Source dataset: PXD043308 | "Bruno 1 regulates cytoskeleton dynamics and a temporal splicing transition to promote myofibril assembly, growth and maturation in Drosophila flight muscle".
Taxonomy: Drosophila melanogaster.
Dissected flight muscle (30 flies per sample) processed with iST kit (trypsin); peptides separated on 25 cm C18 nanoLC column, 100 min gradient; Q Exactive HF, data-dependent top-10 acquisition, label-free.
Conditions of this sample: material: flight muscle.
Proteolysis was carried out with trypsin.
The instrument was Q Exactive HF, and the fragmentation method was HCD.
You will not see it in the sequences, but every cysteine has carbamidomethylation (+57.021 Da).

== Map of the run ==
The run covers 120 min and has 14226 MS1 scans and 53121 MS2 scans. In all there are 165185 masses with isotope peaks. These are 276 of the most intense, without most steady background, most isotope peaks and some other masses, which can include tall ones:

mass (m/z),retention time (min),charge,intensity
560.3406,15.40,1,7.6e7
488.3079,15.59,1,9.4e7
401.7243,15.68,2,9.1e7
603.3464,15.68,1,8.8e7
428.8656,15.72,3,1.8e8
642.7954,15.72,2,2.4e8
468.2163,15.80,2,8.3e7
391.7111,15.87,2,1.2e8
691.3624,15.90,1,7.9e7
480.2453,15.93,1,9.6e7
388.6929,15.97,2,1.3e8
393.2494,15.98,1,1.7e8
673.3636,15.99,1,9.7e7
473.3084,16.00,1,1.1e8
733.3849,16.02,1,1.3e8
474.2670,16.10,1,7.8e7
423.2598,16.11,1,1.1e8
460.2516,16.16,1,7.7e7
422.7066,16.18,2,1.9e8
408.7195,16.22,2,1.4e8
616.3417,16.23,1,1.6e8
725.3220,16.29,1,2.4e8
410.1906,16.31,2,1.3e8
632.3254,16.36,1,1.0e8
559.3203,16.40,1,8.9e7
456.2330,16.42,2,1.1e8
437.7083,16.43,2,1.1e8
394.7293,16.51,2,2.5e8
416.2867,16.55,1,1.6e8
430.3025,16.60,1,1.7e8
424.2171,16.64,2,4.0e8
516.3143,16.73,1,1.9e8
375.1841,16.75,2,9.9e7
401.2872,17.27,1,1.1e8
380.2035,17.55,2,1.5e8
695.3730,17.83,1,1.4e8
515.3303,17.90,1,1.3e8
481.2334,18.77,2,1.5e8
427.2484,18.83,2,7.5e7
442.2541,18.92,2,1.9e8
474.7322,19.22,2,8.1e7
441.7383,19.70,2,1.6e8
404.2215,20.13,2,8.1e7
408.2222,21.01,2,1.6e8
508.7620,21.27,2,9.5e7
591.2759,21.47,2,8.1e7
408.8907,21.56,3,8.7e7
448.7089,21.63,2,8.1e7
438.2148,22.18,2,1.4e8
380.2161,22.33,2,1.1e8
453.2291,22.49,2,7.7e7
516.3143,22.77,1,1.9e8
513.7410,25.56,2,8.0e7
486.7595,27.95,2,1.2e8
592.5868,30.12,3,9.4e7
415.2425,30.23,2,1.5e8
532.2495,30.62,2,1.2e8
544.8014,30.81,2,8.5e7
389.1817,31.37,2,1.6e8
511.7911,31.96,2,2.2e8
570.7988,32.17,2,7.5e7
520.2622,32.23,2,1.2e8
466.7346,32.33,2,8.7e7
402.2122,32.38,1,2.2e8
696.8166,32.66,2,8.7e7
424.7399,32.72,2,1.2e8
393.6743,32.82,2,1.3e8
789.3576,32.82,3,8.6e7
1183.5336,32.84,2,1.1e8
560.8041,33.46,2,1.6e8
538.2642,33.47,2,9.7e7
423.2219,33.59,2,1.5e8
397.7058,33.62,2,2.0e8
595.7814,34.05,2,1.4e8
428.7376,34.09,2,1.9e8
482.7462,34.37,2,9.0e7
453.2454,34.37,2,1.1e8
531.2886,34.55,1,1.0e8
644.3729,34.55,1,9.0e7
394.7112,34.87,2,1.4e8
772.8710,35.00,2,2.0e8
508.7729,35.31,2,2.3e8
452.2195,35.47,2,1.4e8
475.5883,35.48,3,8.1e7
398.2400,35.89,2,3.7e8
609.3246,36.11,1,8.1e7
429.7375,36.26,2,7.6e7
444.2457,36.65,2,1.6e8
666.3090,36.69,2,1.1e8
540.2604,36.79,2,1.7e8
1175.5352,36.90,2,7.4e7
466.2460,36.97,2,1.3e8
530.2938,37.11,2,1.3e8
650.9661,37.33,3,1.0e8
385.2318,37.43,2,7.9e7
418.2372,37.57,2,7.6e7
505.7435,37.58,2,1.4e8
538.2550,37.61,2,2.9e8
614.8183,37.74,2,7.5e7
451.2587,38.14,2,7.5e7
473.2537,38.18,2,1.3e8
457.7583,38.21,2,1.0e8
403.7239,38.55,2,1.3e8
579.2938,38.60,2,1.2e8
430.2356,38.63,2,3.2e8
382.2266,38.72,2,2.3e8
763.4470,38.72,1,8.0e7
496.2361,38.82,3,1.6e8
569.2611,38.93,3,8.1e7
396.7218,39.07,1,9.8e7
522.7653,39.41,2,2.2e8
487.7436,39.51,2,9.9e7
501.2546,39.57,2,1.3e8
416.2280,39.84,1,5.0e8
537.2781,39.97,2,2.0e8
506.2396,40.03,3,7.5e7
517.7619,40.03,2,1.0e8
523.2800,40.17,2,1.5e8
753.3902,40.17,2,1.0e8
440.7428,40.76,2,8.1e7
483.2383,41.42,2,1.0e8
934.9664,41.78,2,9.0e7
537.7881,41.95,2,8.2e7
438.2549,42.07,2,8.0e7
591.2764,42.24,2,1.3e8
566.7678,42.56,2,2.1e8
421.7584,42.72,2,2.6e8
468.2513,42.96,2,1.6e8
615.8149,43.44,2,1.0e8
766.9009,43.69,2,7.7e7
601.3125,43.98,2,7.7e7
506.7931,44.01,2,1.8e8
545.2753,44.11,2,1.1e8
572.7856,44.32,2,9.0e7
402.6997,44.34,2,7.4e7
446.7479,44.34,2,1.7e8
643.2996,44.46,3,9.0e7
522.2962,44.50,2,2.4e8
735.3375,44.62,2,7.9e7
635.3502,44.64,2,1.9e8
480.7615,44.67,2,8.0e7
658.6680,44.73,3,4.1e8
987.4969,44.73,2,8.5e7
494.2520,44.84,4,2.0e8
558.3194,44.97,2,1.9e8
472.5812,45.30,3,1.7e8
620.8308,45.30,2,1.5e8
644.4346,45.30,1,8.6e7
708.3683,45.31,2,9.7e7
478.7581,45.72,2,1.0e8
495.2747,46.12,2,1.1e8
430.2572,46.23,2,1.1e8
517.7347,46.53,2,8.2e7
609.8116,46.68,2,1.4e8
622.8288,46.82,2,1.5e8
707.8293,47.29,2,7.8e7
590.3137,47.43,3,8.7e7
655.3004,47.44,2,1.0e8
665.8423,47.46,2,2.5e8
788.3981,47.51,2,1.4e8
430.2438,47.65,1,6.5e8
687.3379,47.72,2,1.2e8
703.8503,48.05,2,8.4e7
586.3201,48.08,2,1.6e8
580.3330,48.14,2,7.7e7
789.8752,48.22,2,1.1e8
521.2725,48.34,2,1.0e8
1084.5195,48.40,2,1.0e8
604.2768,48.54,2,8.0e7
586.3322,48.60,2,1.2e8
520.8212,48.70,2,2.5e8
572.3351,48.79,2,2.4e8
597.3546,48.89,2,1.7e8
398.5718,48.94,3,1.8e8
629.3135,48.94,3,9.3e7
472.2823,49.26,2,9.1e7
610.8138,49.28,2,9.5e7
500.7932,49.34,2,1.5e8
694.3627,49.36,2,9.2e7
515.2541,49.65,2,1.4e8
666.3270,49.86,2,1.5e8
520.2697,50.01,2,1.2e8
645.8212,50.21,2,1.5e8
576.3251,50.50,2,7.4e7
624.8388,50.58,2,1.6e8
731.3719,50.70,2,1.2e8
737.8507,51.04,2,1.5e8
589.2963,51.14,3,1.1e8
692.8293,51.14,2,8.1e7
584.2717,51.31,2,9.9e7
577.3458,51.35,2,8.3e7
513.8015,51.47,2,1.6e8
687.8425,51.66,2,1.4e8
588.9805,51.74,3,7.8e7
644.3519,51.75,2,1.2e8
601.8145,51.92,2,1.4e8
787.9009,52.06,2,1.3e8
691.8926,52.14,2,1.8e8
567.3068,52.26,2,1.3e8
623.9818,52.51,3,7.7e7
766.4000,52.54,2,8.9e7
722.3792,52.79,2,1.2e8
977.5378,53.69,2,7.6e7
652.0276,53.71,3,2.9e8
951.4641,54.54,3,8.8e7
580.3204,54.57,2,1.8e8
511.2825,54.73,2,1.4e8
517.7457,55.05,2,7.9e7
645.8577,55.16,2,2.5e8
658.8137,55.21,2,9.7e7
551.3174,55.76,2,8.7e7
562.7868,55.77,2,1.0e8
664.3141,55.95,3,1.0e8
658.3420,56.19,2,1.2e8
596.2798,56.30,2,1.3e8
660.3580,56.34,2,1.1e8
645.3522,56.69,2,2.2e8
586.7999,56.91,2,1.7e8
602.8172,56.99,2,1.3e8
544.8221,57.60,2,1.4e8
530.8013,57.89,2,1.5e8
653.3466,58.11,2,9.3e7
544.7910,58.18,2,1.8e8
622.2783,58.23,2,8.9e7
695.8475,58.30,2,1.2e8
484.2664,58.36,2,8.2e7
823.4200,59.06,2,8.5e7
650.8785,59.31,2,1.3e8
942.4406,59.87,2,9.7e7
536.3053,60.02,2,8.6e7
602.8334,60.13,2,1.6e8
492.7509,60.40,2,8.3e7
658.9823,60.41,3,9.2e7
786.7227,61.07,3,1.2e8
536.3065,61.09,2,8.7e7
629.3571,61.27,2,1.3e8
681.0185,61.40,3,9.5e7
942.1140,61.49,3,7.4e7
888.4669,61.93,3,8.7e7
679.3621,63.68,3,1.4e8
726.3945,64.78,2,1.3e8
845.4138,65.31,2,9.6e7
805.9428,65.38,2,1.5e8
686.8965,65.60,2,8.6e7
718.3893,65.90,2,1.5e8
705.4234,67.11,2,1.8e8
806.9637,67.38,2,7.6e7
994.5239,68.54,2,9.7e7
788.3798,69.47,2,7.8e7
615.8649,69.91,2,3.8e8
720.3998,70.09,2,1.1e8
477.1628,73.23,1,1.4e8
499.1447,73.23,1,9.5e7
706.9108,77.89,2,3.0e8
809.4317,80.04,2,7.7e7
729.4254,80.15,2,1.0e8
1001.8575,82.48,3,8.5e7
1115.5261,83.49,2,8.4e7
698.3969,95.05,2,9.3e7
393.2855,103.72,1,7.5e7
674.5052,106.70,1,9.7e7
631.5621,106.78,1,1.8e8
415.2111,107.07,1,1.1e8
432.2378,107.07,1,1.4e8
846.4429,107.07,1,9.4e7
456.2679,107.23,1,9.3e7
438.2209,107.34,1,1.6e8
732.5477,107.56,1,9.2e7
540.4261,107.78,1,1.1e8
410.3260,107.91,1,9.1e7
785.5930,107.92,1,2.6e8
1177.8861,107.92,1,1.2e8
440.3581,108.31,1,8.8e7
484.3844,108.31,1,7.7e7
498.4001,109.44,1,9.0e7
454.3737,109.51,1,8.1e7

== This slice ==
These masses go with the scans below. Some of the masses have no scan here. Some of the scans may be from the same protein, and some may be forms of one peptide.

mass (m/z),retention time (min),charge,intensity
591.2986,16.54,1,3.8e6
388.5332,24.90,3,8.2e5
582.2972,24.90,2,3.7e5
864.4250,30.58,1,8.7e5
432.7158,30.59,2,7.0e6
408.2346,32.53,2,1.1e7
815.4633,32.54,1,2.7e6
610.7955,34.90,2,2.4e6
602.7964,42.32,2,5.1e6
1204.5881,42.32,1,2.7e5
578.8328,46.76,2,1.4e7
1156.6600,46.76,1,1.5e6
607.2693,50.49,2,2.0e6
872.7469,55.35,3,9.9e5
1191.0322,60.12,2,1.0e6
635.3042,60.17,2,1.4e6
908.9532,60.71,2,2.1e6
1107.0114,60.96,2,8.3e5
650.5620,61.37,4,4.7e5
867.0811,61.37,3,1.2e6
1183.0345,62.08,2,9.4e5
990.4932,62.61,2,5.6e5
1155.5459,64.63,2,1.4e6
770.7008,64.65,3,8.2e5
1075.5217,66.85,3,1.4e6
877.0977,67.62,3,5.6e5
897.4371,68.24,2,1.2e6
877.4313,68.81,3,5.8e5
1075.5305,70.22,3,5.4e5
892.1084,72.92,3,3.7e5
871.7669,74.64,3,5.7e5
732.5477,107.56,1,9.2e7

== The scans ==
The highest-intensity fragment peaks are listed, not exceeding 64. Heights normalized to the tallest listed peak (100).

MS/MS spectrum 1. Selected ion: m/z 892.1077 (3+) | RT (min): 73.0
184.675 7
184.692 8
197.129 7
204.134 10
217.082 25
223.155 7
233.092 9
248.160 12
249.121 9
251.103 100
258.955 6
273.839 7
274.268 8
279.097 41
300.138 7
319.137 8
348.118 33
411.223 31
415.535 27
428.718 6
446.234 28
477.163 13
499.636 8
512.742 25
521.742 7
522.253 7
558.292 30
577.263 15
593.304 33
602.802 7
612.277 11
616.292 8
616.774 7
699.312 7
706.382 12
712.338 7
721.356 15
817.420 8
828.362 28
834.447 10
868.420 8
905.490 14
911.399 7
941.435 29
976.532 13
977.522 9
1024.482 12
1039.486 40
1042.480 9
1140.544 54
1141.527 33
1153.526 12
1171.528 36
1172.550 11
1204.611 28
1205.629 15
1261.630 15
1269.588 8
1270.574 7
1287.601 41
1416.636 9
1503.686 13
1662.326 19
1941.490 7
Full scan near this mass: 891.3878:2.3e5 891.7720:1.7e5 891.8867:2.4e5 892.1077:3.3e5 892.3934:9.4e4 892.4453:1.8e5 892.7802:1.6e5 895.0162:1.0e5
First choice: HITEMSELTEIGAGPMAAQIFGNAGK picked at isotope +1
Probability: 99%
From: a variant or close relative of Sterol carrier protein 2 (ScpX, Q9VJ43)
Assigned peaks: b10+ 1171.528, y6+ 593.304, b8+ 941.435, b7+ 828.362, y12+ 1204.611, y5+ 446.234, b9-H2O++ 512.742, b10-H2O++ 577.263, y13+ 1261.630, y9+ 905.490, internal-EMSE 477.163, y10+ 976.532, b10-H2O+ 1153.526, b9-H2O+ 1024.482, y7+ 706.382, b5+ 612.277, y2+ 204.134, y8+ 834.447, b9+ 1042.480, internal-FGN 319.137, y8-NH3+ 817.420, b6+ 699.312, y12++ 602.802, a2+ 223.155, internal-PMA 300.138, b9++ 521.742

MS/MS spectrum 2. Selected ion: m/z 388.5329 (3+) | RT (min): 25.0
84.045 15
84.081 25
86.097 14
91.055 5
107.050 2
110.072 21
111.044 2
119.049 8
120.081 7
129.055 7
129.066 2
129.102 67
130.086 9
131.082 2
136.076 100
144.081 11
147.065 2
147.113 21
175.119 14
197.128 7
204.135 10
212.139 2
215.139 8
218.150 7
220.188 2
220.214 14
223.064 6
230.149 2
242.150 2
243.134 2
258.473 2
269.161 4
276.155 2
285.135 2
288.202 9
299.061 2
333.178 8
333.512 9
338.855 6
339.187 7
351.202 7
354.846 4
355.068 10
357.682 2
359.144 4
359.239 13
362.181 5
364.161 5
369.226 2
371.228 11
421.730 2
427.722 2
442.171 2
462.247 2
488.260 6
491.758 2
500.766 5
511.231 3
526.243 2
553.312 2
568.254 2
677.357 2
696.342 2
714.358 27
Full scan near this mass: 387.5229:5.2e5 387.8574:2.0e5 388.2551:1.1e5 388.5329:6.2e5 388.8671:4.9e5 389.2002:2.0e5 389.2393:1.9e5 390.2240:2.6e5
First choice: YGTKPEHFGK
Probability: 99%
From: Sterol carrier protein 2 (ScpX, Q9VJ43)
Assigned peaks: imm(Y) 136.076, y1-H2O+ 129.102, y6+ 714.358, imm(K-NH3) 84.081, y1+ 147.113, imm(H) 110.072, imm(E-H2O) 84.045, y2+ 204.135, y1-NH3+ 130.086, y3+ 351.202, imm(F) 120.081, y4+ 488.260, y9++ 500.766, internal-PEH 364.161, internal-PEHF 511.231, y6++ 357.682, internal-PEHFG 568.254, y7++ 421.730, y9-H2O++ 491.758, y6-H2O+ 696.342

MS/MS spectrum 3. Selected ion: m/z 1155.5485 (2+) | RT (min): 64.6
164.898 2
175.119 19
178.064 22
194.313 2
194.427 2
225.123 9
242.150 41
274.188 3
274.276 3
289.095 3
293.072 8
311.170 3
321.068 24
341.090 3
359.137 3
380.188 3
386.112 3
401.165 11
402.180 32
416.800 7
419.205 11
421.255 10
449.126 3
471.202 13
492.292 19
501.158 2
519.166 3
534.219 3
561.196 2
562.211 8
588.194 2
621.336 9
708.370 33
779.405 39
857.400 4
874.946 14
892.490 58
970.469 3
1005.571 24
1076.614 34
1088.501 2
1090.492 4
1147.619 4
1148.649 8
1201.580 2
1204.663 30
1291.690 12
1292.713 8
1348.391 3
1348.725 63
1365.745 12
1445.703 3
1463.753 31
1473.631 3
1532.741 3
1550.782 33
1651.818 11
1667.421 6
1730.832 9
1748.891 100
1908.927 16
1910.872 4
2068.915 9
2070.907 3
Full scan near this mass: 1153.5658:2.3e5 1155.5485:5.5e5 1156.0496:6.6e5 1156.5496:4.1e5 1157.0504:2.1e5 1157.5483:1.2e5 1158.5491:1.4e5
First choice: LQCCPTSDGSGAAILASEAFVR
Probability: 99%
From: Sterol carrier protein 2 (ScpX, Q9VJ43)
Assigned peaks: y18+ 1748.891, y14+ 1348.725, y8+ 892.490, b2+ 242.150, y7+ 779.405, y10+ 1076.614, y16+ 1550.782, y6+ 708.370, b3+ 402.180, y15+ 1463.753, y12+ 1204.663, y9+ 1005.571, internal-CC 321.068, y1+ 175.119, y4+ 492.292, y19+ 1908.927, y18++ 874.946, y13+ 1291.690, y17+ 1651.818, internal-PTSD 401.165, y3+ 421.255, y5+ 621.336, b2-NH3+ 225.123, b4+ 562.211, internal-CC-CO 293.072, y21-NH3++ 1090.492, y2+ 274.188, a4+ 534.219, internal-QC 289.095, internal-CCPT 519.166, internal-QCC 449.126, internal-CPT 359.137

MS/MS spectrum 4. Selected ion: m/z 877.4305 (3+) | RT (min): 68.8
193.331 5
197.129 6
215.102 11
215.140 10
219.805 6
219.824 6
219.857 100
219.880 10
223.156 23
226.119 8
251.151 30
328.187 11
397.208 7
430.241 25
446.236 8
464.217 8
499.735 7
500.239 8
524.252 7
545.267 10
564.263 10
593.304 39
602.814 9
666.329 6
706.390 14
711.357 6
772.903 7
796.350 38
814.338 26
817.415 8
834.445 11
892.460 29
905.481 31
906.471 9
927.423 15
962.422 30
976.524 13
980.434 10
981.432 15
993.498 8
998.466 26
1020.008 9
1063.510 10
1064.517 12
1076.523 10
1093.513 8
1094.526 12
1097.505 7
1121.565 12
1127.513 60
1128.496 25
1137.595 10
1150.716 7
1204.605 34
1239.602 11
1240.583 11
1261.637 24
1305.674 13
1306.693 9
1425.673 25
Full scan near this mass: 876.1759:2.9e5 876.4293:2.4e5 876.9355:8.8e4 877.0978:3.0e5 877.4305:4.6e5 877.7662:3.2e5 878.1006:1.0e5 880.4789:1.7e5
First choice: HITEM[+15.9949]GELAEIGAGPMAAQIFGNAGK picked at isotope +1
Probability: 99%
From: Sterol carrier protein 2 (ScpX, Q9VJ43)
Assigned peaks: b10+ 1127.513, y6+ 593.304, y12+ 1204.605, y9+ 905.481, b2+ 251.151, b9+ 998.466, b7+ 814.338, b14+ 1425.673, y13+ 1261.637, a2+ 223.156, b8+ 927.423, y7+ 706.390, y10+ 976.524, b10-CH4SO+ isotope 1064.517, b11+ 1240.583, y8+ 834.445, b10-CH4SO+ 1063.510, b10++ 564.263, internal-IT 215.140, y12++ 602.814, y5+ 446.236, b9++ isotope 500.239, internal-AGP 226.119, b8++ 464.217, y8-NH3+ 817.415, b9++ 499.735, internal-IT-H2O 197.129

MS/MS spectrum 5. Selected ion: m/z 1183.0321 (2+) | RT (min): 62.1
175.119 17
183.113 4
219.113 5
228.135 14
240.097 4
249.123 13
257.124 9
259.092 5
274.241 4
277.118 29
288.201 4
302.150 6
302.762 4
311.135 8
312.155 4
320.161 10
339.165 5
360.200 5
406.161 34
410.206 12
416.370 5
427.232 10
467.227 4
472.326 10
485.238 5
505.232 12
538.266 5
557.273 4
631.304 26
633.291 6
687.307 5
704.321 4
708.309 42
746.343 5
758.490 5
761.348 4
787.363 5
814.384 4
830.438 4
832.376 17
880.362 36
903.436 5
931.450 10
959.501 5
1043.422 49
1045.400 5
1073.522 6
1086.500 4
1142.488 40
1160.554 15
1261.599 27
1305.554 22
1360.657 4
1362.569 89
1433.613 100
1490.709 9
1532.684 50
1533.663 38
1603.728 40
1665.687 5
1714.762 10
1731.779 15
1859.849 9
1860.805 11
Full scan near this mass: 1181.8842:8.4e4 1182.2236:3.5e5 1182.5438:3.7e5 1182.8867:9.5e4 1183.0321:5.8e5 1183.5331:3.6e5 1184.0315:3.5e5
First choice: FEEVQQAVAGYVYGDSTCGQR picked at isotope +1
Probability: 99%
From: a variant or close relative of Sterol carrier protein 2 (ScpX, Q9VJ43)
Assigned peaks: y13+ 1433.613, y12+ 1362.569, y14+ 1532.684, y9+ 1043.422, y6+ 708.309, y10+ 1142.488, y15+ 1603.728, y8+ 880.362, b3+ 406.161, b2+ 277.118, y11+ 1305.554, y1+ 175.119, b7+ 832.376, y16+ 1731.779, internal-VQ 228.135, a2+ 249.123, b4+ 505.232, internal-GYV 320.161, b8+ 931.450, y16-NH3+ 1714.762, internal-VQQA 427.232, y17+ 1859.849, internal-QQ 257.124, b5+ 633.291, y3+ 360.200, internal-EE 259.092, internal-EVQQ 485.238, b6+ 761.348, b7-H2O+ 814.384

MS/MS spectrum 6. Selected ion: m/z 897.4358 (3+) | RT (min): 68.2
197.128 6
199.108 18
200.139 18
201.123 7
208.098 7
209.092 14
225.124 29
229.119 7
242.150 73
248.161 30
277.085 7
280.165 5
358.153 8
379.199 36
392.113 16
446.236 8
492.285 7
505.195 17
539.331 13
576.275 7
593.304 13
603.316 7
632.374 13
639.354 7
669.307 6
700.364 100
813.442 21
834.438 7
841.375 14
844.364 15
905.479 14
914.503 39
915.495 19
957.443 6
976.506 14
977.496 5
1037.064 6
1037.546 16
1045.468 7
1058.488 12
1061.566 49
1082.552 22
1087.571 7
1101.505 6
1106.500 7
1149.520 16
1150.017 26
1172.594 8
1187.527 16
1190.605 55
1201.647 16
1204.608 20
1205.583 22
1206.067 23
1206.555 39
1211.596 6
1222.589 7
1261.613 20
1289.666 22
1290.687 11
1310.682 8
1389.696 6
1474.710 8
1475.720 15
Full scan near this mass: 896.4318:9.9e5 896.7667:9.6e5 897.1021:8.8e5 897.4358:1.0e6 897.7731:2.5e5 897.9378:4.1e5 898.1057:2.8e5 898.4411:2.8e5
First choice: HITEM[+15.9949]SELTEIGAGPMAAQIFGNAGK picked at isotope +1
Probability: 90%
From: a variant or close relative of Sterol carrier protein 2 (ScpX, Q9VJ43)
Assigned peaks: y12+ 1204.608, y13+ 1261.613, b10+ 1187.527, b7+ 844.364, y9+ 905.479, y10+ 976.506, y6+ 593.304, b9+ 1058.488, b6++ 358.153, y5+ 446.236, y6-NH3+ 576.275, y8+ 834.438, y15+ 1389.696, b8+ 957.443

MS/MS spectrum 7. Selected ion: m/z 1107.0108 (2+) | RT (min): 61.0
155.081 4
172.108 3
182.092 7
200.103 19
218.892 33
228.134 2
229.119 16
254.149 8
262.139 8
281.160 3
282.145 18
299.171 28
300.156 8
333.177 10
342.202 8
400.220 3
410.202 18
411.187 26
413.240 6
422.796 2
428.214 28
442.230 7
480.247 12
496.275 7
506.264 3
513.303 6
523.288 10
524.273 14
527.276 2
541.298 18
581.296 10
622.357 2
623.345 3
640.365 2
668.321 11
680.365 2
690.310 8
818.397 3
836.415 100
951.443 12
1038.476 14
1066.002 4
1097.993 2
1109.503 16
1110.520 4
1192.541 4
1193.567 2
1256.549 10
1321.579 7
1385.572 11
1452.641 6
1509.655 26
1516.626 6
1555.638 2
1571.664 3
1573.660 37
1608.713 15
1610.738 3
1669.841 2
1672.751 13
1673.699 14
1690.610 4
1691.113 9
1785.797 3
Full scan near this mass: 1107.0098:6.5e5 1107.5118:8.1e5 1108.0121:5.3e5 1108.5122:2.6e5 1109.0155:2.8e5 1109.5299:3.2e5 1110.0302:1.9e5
First choice: QAVEIVGMEM[+15.9949]ASDPASTFADK
Probability: 99%
From: Sterol carrier protein 2 (ScpX, Q9VJ43)
Assigned peaks: y8+ 836.415, y15+ 1573.660, b4+ 428.214, b3+ 299.171, y15-CH4SO+ 1509.655, b4-NH3+ 411.187, b2+ 200.103, b3-NH3+ 282.145, b4-H2O+ 410.202, b5+ 541.298, y11+ 1109.503, internal-VE 229.119, y16-CH4SO+ 1608.713, y10+ 1038.476, b5-NH3+ 524.273, y9+ 951.443, y4+ 480.247, y6+ 668.321, y13+ 1385.572, y3+ 333.177, y5+ 581.296, b5-H2O+ 523.288, y12+ 1256.549, internal-AVE 300.156, y2+ 262.139, internal-VEI 342.202, b2-H2O+ 182.092, internal-AVEI 413.240, a5+ 513.303, y14+ 1516.626, y12-CH4SO+ 1192.541, y8-H2O+ 818.397, b6-NH3+ 623.345, a2+ 172.108, a4+ 400.220, y17+ 1785.797, b3-H2O+ 281.160, prec-H2O++ 1097.993, b6-H2O+ 622.357, b7-NH3+ 680.365, y15-H2O+ 1555.638, b6+ 640.365

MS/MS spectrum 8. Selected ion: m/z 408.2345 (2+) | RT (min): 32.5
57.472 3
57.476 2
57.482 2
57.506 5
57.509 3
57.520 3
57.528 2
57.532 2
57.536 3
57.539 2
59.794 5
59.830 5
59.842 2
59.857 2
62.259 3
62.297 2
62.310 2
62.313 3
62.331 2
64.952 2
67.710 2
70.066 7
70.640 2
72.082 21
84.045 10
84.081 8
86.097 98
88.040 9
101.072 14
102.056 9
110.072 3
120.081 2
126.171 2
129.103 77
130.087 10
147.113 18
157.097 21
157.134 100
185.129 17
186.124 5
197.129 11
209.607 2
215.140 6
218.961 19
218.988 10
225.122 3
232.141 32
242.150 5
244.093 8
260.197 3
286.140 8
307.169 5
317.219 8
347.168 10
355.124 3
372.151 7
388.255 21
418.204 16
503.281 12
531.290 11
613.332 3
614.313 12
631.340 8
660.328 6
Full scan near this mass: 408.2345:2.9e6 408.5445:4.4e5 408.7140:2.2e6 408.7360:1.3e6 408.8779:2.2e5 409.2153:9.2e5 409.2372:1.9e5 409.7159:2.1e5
First choice: ALQDAGIK
Probability: 99%
From: Sterol carrier protein 2 (ScpX, Q9VJ43)
Assigned peaks: a2+ 157.134, imm(L/I) 86.097, y1-H2O+ 129.103, y4+ 388.255, y1+ 147.113, b2+ 185.129, imm(Q) 101.072, y5+ 503.281, y6-NH3+ 614.313, imm(Q-NH3) 84.045, y1-NH3+ 130.087, imm(D) 88.040, internal-QD 244.093, y6+ 631.340, imm(K-NH3) 84.081, y3+ 317.219, internal-QDAG 372.151, internal-LQ 242.150, y6-H2O++ 307.169, y6-H2O+ 613.332, y2+ 260.197

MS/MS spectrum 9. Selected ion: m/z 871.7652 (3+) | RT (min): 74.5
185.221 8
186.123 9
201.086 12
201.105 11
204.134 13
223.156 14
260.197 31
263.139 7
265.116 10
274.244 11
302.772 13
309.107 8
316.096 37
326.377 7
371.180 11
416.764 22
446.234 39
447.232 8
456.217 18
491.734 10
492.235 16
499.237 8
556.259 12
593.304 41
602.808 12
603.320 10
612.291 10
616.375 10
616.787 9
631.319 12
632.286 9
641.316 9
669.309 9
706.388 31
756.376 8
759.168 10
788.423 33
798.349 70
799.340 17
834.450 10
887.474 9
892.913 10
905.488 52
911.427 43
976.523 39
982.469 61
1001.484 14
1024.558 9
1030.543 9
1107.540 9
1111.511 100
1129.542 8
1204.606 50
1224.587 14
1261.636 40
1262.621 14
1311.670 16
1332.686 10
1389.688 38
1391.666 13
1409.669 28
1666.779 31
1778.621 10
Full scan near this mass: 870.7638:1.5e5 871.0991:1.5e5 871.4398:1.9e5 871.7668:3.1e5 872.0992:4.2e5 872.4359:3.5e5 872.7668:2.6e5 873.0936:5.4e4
First choice: HITEMGELAEIGAGPMAAQIFGNAGK
Probability: 99%
From: Sterol carrier protein 2 (ScpX, Q9VJ43)
Assigned peaks: b10+ 1111.511, b7+ 798.349, b9+ 982.469, y9+ 905.488, y12+ 1204.606, b8+ 911.427, y6+ 593.304, y13+ 1261.636, y5+ 446.234, y10+ 976.523, y15+ 1389.688, y7+ 706.388, b14+ 1409.669, b8++ 456.217, a2+ 223.156, b11+ 1224.587, y2+ 204.134, b14-H2O+ 1391.666, y12++ 602.808, b10++ 556.259, internal-AE 201.086, y13++ 631.319, y8+ 834.450, y14+ 1332.686, b5+ 612.291, b9++ 491.734, y11+ 1107.540, b12++ 641.316, b6+ 669.309, y2-H2O+ 186.123, internal-PMAAQ 499.237

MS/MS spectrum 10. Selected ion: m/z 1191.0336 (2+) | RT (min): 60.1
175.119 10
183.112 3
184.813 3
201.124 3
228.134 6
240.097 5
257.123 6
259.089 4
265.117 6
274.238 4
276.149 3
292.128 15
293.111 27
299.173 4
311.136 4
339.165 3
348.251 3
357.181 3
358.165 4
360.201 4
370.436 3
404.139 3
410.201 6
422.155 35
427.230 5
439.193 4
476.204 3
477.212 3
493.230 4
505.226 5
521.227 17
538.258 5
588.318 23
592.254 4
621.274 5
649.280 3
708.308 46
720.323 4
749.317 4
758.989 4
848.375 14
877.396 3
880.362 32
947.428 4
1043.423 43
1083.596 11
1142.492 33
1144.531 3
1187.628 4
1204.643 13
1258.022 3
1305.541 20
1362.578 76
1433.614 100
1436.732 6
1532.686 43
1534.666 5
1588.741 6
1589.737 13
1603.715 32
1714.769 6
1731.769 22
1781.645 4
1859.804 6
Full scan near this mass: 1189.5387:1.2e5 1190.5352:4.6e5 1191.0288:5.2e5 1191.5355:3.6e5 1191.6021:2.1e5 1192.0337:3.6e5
First choice: YEEVQQAVAGYVYGDSTCGQR picked at isotope +1
Probability: 99%
From: Sterol carrier protein 2 (ScpX, Q9VJ43)
Assigned peaks: y13+ 1433.614, y12+ 1362.578, y6+ 708.308, y9+ 1043.423, y14+ 1532.686, b3+ 422.155, y10+ 1142.492, y8+ 880.362, y15+ 1603.715, b2+ 293.111, y16+ 1731.769, y11+ 1305.541, b4+ 521.227, internal-AGY 292.128, b7+ 848.375, y1+ 175.119, internal-QQ 257.123, y17+ 1859.804, a2+ 265.117, internal-VQ 228.134, y16-NH3+ 1714.769, internal-VQQA 427.230, y5+ 621.274, b8+ 947.428, internal-QAV 299.173, y3+ 360.201, a4+ 493.230, b5+ 649.280, b3-H2O+ 404.139

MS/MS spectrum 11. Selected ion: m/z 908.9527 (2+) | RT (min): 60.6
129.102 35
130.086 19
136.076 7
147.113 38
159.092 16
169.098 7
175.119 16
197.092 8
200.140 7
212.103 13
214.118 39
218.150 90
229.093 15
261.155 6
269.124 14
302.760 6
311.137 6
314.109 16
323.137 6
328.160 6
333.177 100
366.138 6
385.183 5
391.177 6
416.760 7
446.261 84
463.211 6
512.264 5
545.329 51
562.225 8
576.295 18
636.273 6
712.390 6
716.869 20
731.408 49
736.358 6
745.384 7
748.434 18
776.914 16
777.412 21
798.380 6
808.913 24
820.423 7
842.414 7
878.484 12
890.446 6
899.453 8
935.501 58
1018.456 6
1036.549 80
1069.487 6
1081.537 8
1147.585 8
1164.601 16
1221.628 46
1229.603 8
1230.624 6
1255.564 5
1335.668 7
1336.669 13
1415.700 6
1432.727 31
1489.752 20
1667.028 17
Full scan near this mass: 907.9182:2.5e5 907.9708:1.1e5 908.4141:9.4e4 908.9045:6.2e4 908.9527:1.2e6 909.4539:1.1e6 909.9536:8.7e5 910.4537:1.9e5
First choice: VNNGPNGQTGFWVIDAK
Probability: 99%
From: Sterol carrier protein 2 (ScpX, Q9VJ43)
Assigned peaks: y3+ 333.177, y2+ 218.150, y4+ 446.261, y9+ 1036.549, y8+ 935.501, y5+ 545.329, y6+ 731.408, y11+ 1221.628, b2+ 214.118, y1+ 147.113, y1-H2O+ 129.102, y13+ 1432.727, y13++ 716.869, y14+ 1489.752, y1-NH3+ 130.086, y10+ 1164.601, imm(W) 159.092, internal-NN 229.093, internal-NGP 269.124, internal-PN 212.103, y7+ 878.484, b2-NH3+ 197.092, y10-NH3+ 1147.585, y14++ 745.384, y12+ 1335.668, y2-H2O+ 200.140, b3+ 328.160, internal-GFW 391.177, b3-NH3+ 311.137, y13-NH3+ 1415.700, b7-NH3+ 636.273, b4+ 385.183

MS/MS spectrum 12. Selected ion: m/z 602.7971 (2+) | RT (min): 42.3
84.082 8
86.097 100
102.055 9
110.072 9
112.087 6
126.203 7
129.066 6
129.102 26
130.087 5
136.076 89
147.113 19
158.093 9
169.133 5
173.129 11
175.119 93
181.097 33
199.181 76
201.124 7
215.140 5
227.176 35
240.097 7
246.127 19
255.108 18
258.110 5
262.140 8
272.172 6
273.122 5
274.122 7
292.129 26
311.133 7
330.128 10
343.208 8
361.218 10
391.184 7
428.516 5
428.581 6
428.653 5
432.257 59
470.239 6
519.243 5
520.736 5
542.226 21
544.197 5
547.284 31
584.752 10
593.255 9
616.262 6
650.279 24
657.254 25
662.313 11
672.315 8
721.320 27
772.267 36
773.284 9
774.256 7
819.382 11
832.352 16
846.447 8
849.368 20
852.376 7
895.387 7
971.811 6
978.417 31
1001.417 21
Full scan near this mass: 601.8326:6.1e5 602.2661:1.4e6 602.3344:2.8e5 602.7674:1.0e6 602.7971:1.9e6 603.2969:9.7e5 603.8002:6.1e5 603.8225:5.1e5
First choice: LLEQAMQEDK
Probability: 99%
From: Sterol carrier protein 2 (ScpX, Q9VJ43)
Assigned peaks: imm(L/I) 86.097, a2+ 199.181, b2+ 227.176, y8+ 978.417, y6+ 721.320, y1-H2O+ 129.102, y5+ 650.279, y7+ 849.368, y1+ 147.113, y7-NH3+ 832.352, imm(E) 102.055, imm(K-NH3) 84.082, y2+ 262.140, y3+ 391.184, y4+ 519.243, y1-NH3+ 130.087

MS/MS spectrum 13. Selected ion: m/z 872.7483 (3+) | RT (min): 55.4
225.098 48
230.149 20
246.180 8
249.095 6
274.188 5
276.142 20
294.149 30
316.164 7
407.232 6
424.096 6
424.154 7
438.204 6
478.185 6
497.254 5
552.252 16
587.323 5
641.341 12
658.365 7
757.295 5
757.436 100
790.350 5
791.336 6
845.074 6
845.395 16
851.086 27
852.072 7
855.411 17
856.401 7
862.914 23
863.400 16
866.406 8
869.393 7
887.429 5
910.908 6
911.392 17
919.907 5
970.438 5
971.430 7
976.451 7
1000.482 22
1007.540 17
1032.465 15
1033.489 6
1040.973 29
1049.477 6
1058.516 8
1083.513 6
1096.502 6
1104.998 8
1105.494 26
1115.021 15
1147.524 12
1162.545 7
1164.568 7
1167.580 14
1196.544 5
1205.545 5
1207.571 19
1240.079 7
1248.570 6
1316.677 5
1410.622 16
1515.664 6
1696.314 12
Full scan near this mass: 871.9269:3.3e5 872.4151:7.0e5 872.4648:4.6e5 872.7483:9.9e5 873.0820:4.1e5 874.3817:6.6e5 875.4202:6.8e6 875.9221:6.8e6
First choice: HSVNNPYSQFRDEYTLEQIM[+15.9949]K picked at isotope +1
Probability: 85%
From: Sterol carrier protein 2 (ScpX, Q9VJ43)
Assigned peaks: b2+ 225.098, y2+ 294.149, b17++ 1040.973, b18++ isotope 1105.494, y2-CH4SO+ 230.149, b15-NH3++ 911.392, b5+ 552.252, b17-NH3++ 1032.465, prec-H2O+++ 866.406, b18++ 1104.998, b14++ 869.393, b16++ 976.451, b15-H2O++ 910.908, y3+ 407.232, b15++ 919.907

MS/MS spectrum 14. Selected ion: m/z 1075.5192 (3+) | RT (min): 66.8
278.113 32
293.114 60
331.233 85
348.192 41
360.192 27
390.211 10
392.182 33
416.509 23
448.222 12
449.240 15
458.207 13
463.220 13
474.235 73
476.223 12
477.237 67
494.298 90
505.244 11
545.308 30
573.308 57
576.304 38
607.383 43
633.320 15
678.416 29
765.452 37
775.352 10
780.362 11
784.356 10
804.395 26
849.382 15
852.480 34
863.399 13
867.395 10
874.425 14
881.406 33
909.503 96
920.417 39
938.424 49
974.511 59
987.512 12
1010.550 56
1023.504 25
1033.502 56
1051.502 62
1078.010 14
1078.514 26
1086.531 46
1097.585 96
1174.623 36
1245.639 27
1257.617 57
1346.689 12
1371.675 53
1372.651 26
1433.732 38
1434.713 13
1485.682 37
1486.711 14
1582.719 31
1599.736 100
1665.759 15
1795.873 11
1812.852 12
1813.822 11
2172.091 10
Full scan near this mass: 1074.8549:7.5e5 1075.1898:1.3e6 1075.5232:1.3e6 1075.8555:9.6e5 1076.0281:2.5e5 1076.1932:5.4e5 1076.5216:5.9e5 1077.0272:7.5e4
First choice: AIYEVGM[+15.9949]TGIPVYNVNNNCSTGSSALYLAK picked at isotope +2
Probability: 95%
From: Sterol carrier protein 2 (ScpX, Q9VJ43)
Assigned peaks: y15+ 1599.736, y11+ 1097.585, y9+ 909.503, y4+ 494.298, y3+ 331.233, internal-PVYN 474.235, b4+ 477.237, b10+ 1051.502, internal-YE 293.114, y12+ 1257.617, b10-H2O+ 1033.502, y10+ 1010.550, y13+ 1371.675, b9+ 938.424, y20++ 1086.531, y5+ 607.383, b3+ 348.192, b9-H2O+ 920.417, b5+ 576.304, y14+ 1485.682, y7+ 765.452, y8+ 852.480, internal-YEV 392.182, b8+ 881.406, internal-YN 278.113, y15-NH3+ 1582.719, y6+ 678.416, internal-PVY 360.192, y20-NH3++ isotope 1078.514, b6+ 633.320, a4+ 449.240, y20-NH3++ 1078.010, b9-CH4SO+ 874.425, b8-H2O+ 863.399, b10-CH4SO+ 987.512, b13-CH4SO+ 1346.689, y17+ 1812.852, b7+ 780.362

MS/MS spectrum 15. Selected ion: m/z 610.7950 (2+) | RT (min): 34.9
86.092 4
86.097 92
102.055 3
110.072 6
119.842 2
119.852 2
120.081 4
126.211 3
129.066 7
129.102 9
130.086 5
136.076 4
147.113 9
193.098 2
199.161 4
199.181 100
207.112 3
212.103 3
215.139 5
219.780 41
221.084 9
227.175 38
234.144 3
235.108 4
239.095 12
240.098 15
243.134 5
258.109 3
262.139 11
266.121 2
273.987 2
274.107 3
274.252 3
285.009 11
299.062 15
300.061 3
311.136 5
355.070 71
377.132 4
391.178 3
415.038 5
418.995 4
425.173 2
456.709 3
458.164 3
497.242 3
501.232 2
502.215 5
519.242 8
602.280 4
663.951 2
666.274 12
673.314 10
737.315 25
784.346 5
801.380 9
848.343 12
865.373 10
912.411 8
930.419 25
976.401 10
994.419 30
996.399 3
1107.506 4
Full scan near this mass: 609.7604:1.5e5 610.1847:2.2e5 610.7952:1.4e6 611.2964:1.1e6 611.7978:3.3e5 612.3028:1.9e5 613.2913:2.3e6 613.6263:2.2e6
Compared with scan 12, this peptide measures about 16.00 Da heavier. Shared peaks include scan 12's b2+, y1+, y2+, y3+ and y4+. Shifted by that mass: that scan's y5+ to 666.274, y6+ to 737.315, y7+ to 865.373, y8+ to 994.419.
First choice: LLEQAM[+15.9949]QEDK
Probability: 99%
From: Sterol carrier protein 2 (ScpX, Q9VJ43)
Assigned peaks: a2+ 199.181, imm(L/I) 86.097, b2+ 227.175, y8+ 994.419, y6+ 737.315, y8-CH4SO+ 930.419, internal-EQ-H2O 240.098, y5+ 666.274, y7-NH3+ 848.343, y2+ 262.139, y6-CH4SO+ 673.314, y7+ 865.373, y8-H2O+ 976.401, y1+ 147.113, y7-CH4SO+ 801.380, y1-H2O+ 129.102, y4+ 519.242, internal-LE 243.134, y4-NH3+ 502.215, y1-NH3+ 130.086, internal-LE-CO 215.139, y9+ 1107.506, prec-NH3++ 602.280, internal-EQ 258.109, imm(E) 102.055, y3+ 391.178, y4-H2O+ 501.232

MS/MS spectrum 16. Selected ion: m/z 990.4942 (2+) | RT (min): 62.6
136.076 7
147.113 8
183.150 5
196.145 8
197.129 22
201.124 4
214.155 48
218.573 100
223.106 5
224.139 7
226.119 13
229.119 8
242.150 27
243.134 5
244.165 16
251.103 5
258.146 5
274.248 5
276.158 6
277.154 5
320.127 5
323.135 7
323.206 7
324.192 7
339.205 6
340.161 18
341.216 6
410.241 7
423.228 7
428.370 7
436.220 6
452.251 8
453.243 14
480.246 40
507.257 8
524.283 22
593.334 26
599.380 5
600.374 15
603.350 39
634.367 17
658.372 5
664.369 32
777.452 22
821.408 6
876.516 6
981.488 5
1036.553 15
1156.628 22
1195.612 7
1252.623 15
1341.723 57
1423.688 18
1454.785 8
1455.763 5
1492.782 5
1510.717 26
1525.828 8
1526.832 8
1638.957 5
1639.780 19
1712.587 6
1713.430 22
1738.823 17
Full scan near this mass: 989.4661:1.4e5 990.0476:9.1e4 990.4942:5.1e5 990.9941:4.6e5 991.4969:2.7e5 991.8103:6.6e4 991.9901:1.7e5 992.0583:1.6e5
First choice: QIVESGNSECVLALGFEK
Probability: 99%
From: a variant or close relative of Sterol carrier protein 2 (ScpX, Q9VJ43)
Assigned peaks: a2+ 214.155, y4+ 480.246, y6+ 664.369, b2+ 242.150, y5+ 593.334, y14+ 1510.717, y7+ 777.452, y15+ 1639.780, y13+ 1423.688, y16+ 1738.823, y11+ 1252.623, y9+ 1036.553, b4-NH3+ 453.243, b4-H2O+ 452.251, internal-VE 229.119, y1+ 147.113, y3+ 423.228, b2-H2O+ 224.139, b3-NH3+ 324.192, b3-H2O+ 323.206, b3+ 341.216, y2+ 276.158, y8+ 876.516, y2-H2O+ 258.146, prec-H2O++ 981.488, internal-VE-CO 201.124

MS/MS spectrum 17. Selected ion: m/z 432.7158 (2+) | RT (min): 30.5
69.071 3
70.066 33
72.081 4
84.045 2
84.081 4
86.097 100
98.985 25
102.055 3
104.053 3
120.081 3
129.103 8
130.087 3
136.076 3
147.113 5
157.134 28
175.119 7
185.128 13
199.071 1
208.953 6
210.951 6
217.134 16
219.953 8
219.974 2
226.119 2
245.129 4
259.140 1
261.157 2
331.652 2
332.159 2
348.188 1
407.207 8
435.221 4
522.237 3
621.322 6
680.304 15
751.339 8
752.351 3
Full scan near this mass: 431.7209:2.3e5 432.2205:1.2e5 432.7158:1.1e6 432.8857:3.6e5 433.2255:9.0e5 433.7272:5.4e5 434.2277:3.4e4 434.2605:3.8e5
First choice: IAGTDMTR
Probability: 99%
From: Sterol carrier protein 2 (ScpX, Q9VJ43)
Assigned peaks: imm(L/I) 86.097, a2+ 157.134, y6+ 680.304, b2+ 185.128, y3+ 407.207, y7+ 751.339, y1+ 175.119, y4+ 522.237, imm(M) 104.053, y6-H2O++ 331.652, y2-NH3+ 259.140

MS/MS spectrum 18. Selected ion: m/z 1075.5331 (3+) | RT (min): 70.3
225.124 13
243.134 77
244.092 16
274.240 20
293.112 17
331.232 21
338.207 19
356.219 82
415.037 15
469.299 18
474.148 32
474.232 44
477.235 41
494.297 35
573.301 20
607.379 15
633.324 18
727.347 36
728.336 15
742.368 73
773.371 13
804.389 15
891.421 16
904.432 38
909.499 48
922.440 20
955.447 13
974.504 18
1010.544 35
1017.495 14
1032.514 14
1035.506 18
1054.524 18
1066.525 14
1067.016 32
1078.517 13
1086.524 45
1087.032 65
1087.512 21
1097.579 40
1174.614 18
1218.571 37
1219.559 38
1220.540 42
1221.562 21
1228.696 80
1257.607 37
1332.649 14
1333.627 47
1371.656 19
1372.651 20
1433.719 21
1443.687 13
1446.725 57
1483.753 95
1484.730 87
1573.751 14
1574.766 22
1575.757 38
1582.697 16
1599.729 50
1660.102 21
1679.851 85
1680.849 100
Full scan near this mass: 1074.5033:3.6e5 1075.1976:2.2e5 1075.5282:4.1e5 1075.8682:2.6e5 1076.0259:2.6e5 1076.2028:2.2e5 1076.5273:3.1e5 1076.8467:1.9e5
First choice: AIYEVGM[+15.9949]TGIPVYNVNNNCSTGSSALYLAK picked at isotope +2
Probability: 60%
Close rivals: AIYEVGMTGIP[+15.9949]VYNVNNNCSTGSSALYLAK picked at isotope +2, probability 30%
Same sequence; the site is what is uncertain.
From: Sterol carrier protein 2 (ScpX, Q9VJ43)
Assigned peaks, taking the likeliest candidate: y20++ isotope 1087.032, y15+ 1599.729, y9+ 909.499, y20++ 1086.524, b4+ 477.235, y11+ 1097.579, y12+ 1257.607, y4+ 494.297, y10+ 1010.544, y3+ 331.232, y13+ isotope 1372.651, y13+ 1371.656, b6+ 633.324, y15-NH3+ 1582.697, y5+ 607.379

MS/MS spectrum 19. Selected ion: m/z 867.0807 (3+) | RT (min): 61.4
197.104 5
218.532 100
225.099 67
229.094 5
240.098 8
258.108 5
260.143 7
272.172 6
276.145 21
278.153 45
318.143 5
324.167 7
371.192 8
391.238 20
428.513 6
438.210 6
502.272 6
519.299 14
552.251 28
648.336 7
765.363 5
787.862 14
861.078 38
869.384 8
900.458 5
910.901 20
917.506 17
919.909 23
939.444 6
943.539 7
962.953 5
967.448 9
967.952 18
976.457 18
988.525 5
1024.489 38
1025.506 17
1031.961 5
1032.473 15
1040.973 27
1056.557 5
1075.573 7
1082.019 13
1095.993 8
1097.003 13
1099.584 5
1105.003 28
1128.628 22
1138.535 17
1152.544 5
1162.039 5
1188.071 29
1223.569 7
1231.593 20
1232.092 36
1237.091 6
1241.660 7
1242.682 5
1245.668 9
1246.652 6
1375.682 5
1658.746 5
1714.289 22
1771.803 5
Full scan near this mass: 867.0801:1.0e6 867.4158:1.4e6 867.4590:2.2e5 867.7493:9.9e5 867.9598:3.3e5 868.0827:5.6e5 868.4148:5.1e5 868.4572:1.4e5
First choice: HSVNNPYSQFRDEYTLEQIMK
Probability: 99%
From: Sterol carrier protein 2 (ScpX, Q9VJ43)
Assigned peaks: b2+ 225.099, y2+ 278.153, prec-H2O+++ 861.078, y16++ 1024.489, y20++ isotope 1232.092, y19++ 1188.071, b18++ 1105.003, b5+ 552.251, b17++ 1040.973, b15++ 919.909, b15-H2O++ 910.901, y3+ 391.238, y20++ 1231.593, b16-H2O++ isotope 967.952, b16++ 976.457, y18++ 1138.535, y4+ 519.299, b13++ 787.862, b16-H2O++ 967.448, b14++ 869.384, internal-EQ-H2O 240.098, b18-H2O++ 1095.993, internal-LEQ 371.192, b3+ 324.167, y2-H2O+ 260.143, y5+ 648.336, b4+ 438.210, y4-NH3+ 502.272, a2+ 197.104, internal-NN 229.094, b17-H2O++ 1031.961, b19-H2O++ 1152.544, internal-EQ 258.108

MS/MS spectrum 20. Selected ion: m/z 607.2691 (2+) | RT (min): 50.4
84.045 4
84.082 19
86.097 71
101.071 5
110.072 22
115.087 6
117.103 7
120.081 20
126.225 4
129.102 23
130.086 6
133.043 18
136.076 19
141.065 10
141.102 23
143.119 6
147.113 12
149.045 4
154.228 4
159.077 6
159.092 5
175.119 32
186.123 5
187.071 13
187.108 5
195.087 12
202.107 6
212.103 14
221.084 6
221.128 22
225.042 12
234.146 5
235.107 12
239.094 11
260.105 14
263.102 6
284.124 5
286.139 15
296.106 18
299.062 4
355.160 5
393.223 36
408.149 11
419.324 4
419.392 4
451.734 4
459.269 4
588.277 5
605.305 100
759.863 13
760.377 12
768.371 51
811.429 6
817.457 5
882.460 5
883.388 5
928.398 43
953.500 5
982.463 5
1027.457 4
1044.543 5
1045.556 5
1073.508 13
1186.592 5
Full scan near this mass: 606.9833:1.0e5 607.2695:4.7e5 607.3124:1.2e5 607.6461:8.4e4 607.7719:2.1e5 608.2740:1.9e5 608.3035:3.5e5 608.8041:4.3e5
First choice: ADVCYPDFAR
Probability: 99%
From: Sterol carrier protein 2 (ScpX, Q9VJ43)
Assigned peaks: y5+ 605.305, y6+ 768.371, y7+ 928.398, y3+ 393.223, y1+ 175.119, imm(F) 120.081, imm(Y) 136.076, imm(C(cam)) 133.043, b3+ 286.139, b2+ 187.071, a2+ 159.077, y5-NH3+ 588.277, y8+ 1027.457

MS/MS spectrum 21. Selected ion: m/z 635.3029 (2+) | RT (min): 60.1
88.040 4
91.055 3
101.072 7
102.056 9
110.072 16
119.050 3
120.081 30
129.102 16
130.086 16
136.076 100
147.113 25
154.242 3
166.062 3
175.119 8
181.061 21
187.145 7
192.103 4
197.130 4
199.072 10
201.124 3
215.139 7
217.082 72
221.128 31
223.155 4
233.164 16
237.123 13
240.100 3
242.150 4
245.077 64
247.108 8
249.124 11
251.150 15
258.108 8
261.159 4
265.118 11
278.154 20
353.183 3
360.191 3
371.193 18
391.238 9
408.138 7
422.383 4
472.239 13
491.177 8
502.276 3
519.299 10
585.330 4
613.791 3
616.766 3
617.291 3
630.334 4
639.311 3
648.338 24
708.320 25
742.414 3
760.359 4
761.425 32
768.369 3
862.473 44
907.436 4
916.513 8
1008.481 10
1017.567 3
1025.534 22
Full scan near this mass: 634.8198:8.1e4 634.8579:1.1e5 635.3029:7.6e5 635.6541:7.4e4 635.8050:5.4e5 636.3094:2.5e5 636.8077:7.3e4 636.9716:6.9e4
Against scan 19, the neutral mass is about 1329.63 Da lighter. Shared peaks include that scan's y2+, y3+, y4+ and y5+.
First choice: DEYTLEQIMK
Probability: 99%
From: Sterol carrier protein 2 (ScpX, Q9VJ43)
Assigned peaks: imm(Y) 136.076, a2+ 217.082, b2+ 245.077, y7+ 862.473, y6+ 761.425, y1+ 147.113, y5+ 648.338, y8+ 1025.534, y2+ 278.154, internal-LEQ 371.193, y1-H2O+ 129.102, y1-NH3+ 130.086, internal-YT-CO 237.123, internal-TLEQ 472.239, internal-YT 265.118, y4+ 519.299, y3+ 391.238, imm(E) 102.056, internal-EQ 258.108, b4-H2O+ 491.177, internal-YT-H2O 247.108, internal-TL 215.139, imm(Q) 101.072, internal-TL-CO 187.145, b3+ 408.138, a1+ 88.040, internal-TL-H2O 197.130, internal-QI 242.150, y5-H2O+ 630.334, internal-EQ-H2O 240.100, internal-LEQ-H2O 353.183

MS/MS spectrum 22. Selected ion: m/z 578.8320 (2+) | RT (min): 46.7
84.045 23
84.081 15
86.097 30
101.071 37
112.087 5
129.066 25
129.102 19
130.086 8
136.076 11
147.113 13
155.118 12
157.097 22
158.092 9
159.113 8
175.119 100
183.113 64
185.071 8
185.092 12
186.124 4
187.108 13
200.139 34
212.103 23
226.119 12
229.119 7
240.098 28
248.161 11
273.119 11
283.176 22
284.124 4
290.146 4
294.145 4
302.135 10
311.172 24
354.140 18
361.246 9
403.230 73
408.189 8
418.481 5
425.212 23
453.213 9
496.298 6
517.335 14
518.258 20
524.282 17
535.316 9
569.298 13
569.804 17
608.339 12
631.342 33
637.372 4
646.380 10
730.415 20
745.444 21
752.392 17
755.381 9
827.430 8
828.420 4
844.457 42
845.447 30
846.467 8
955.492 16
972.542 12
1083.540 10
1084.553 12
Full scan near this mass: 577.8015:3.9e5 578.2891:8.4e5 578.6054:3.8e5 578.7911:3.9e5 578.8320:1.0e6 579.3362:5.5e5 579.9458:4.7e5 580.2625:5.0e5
First choice: SPQVVEGVLTK
Probability: 90%
From: Sterol carrier protein 2 (ScpX, Q9VJ43)
Assigned peaks: imm(Q) 101.071, imm(L/I) 86.097, imm(E-H2O) 84.045, a2+ 157.097, y7+ 745.444, y1-H2O+ 129.102, imm(K-NH3) 84.081, y5+ 517.335, y1+ 147.113, b2+ 185.092, y2+ 248.161, y6+ 646.380, y3+ 361.246, y10++ 535.316, y1-NH3+ 130.086

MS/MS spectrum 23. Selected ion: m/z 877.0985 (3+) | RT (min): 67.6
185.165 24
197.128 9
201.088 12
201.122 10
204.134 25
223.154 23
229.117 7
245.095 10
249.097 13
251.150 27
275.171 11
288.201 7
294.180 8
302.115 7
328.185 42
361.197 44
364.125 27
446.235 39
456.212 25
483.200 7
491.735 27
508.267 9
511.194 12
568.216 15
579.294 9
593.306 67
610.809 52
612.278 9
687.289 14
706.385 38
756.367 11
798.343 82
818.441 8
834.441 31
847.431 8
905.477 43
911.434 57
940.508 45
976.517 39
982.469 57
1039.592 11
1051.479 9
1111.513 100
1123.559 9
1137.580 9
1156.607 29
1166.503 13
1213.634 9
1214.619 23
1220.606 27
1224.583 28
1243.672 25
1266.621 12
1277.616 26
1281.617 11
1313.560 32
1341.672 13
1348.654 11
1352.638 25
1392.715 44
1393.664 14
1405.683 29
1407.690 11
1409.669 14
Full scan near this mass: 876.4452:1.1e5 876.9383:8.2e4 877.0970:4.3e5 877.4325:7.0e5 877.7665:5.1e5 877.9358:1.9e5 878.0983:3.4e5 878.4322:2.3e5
Compared with scan 9, the neutral mass is about 16.00 Da heavier. Shared peaks include scan 9's b14+, y2+, y5+, y6+, y7+, y8+, y9+ and y10+. Shifted by that mass, divided by the ion's charge: scan 9's y11+ to 1123.559, y12+ to 1220.606, y12++ to 610.809, y13+ to 1277.616, y15+ to 1405.683.
First choice: HITEMGELAEIGAGPM[+15.9949]AAQIFGNAGK
Probability: 99%
From: Sterol carrier protein 2 (ScpX, Q9VJ43)
Assigned peaks: b10+ 1111.513, b7+ 798.343, y6+ 593.306, b9+ 982.469, b8+ 911.434, y12++ 610.809, y9+ 905.477, y5+ 446.235, y10+ 976.517, y7+ 706.385, y8+ 834.441, y12-CH4SO+ 1156.607, y15+ 1405.683, b11+ 1224.583, y12+ 1220.606, b9++ 491.735, b2+ 251.150, y13+ 1277.616, y2+ 204.134, b13+ 1352.638, b8++ 456.212, a2+ 223.154, b14+ 1409.669, internal-AE 201.088, b12+ 1281.617, y14+ 1348.654, y3+ 275.171, internal-PM[+15.9949] 245.095, y13-CH4SO+ 1213.634, y11+ 1123.559, b5+ 612.278, internal-GPM[+15.9949] 302.115

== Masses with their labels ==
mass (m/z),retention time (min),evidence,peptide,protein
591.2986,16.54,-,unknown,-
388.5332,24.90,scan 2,YGTKPEHFGK,ScpX
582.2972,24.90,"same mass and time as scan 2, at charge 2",YGTKPEHFGK,ScpX
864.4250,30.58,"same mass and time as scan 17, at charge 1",IAGTDMTR,ScpX
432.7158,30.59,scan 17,IAGTDMTR,ScpX
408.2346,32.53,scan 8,ALQDAGIK,ScpX
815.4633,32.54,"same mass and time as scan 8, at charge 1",ALQDAGIK,ScpX
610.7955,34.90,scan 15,LLEQAM[+15.9949]QEDK,ScpX
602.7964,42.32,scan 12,LLEQAMQEDK,ScpX
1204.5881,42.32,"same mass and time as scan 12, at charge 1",LLEQAMQEDK,ScpX
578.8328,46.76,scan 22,SPQVVEGVLTK,ScpX
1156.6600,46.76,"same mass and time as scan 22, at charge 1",SPQVVEGVLTK,ScpX
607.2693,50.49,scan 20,ADVCYPDFAR,ScpX
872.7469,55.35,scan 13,HSVNNPYSQFRDEYTLEQIM[+15.9949]K picked at isotope +1,ScpX
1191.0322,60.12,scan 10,YEEVQQAVAGYVYGDSTCGQR picked at isotope +1,ScpX
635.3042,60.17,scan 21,DEYTLEQIMK,ScpX
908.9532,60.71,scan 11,VNNGPNGQTGFWVIDAK,ScpX
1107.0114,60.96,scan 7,QAVEIVGMEM[+15.9949]ASDPASTFADK,ScpX
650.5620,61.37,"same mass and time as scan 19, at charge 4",HSVNNPYSQFRDEYTLEQIMK,ScpX
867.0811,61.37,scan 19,HSVNNPYSQFRDEYTLEQIMK,ScpX
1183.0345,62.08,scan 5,FEEVQQAVAGYVYGDSTCGQR picked at isotope +1,a variant or close relative of ScpX
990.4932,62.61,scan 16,QIVESGNSECVLALGFEK,a variant or close relative of ScpX
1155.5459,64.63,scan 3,LQCCPTSDGSGAAILASEAFVR,ScpX
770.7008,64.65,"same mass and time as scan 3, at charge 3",LQCCPTSDGSGAAILASEAFVR,ScpX
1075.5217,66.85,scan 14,AIYEVGM[+15.9949]TGIPVYNVNNNCSTGSSALYLAK picked at isotope +2,ScpX
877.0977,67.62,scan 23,HITEMGELAEIGAGPM[+15.9949]AAQIFGNAGK,ScpX
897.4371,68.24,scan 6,HITEM[+15.9949]SELTEIGAGPMAAQIFGNAGK picked at isotope +1,a variant or close relative of ScpX
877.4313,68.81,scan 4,HITEM[+15.9949]GELAEIGAGPMAAQIFGNAGK picked at isotope +1,ScpX
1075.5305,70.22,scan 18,AIYEVGM[+15.9949]TGIPVYNVNNNCSTGSSALYLAK picked at isotope +2 (site uncertain),ScpX
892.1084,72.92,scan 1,HITEMSELTEIGAGPMAAQIFGNAGK picked at isotope +1,a variant or close relative of ScpX
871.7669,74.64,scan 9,HITEMGELAEIGAGPMAAQIFGNAGK,ScpX
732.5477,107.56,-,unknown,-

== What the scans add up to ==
- Scans 1, 2, 3, 4, 5, 6, 7, 8, 9, 10, 11, 12, 13, 14, 15, 16, 17, 18, 19, 20, 21, 22 and 23: 17 peptides of Sterol carrier protein 2 (ScpX, Q9VJ43) or of its close relatives.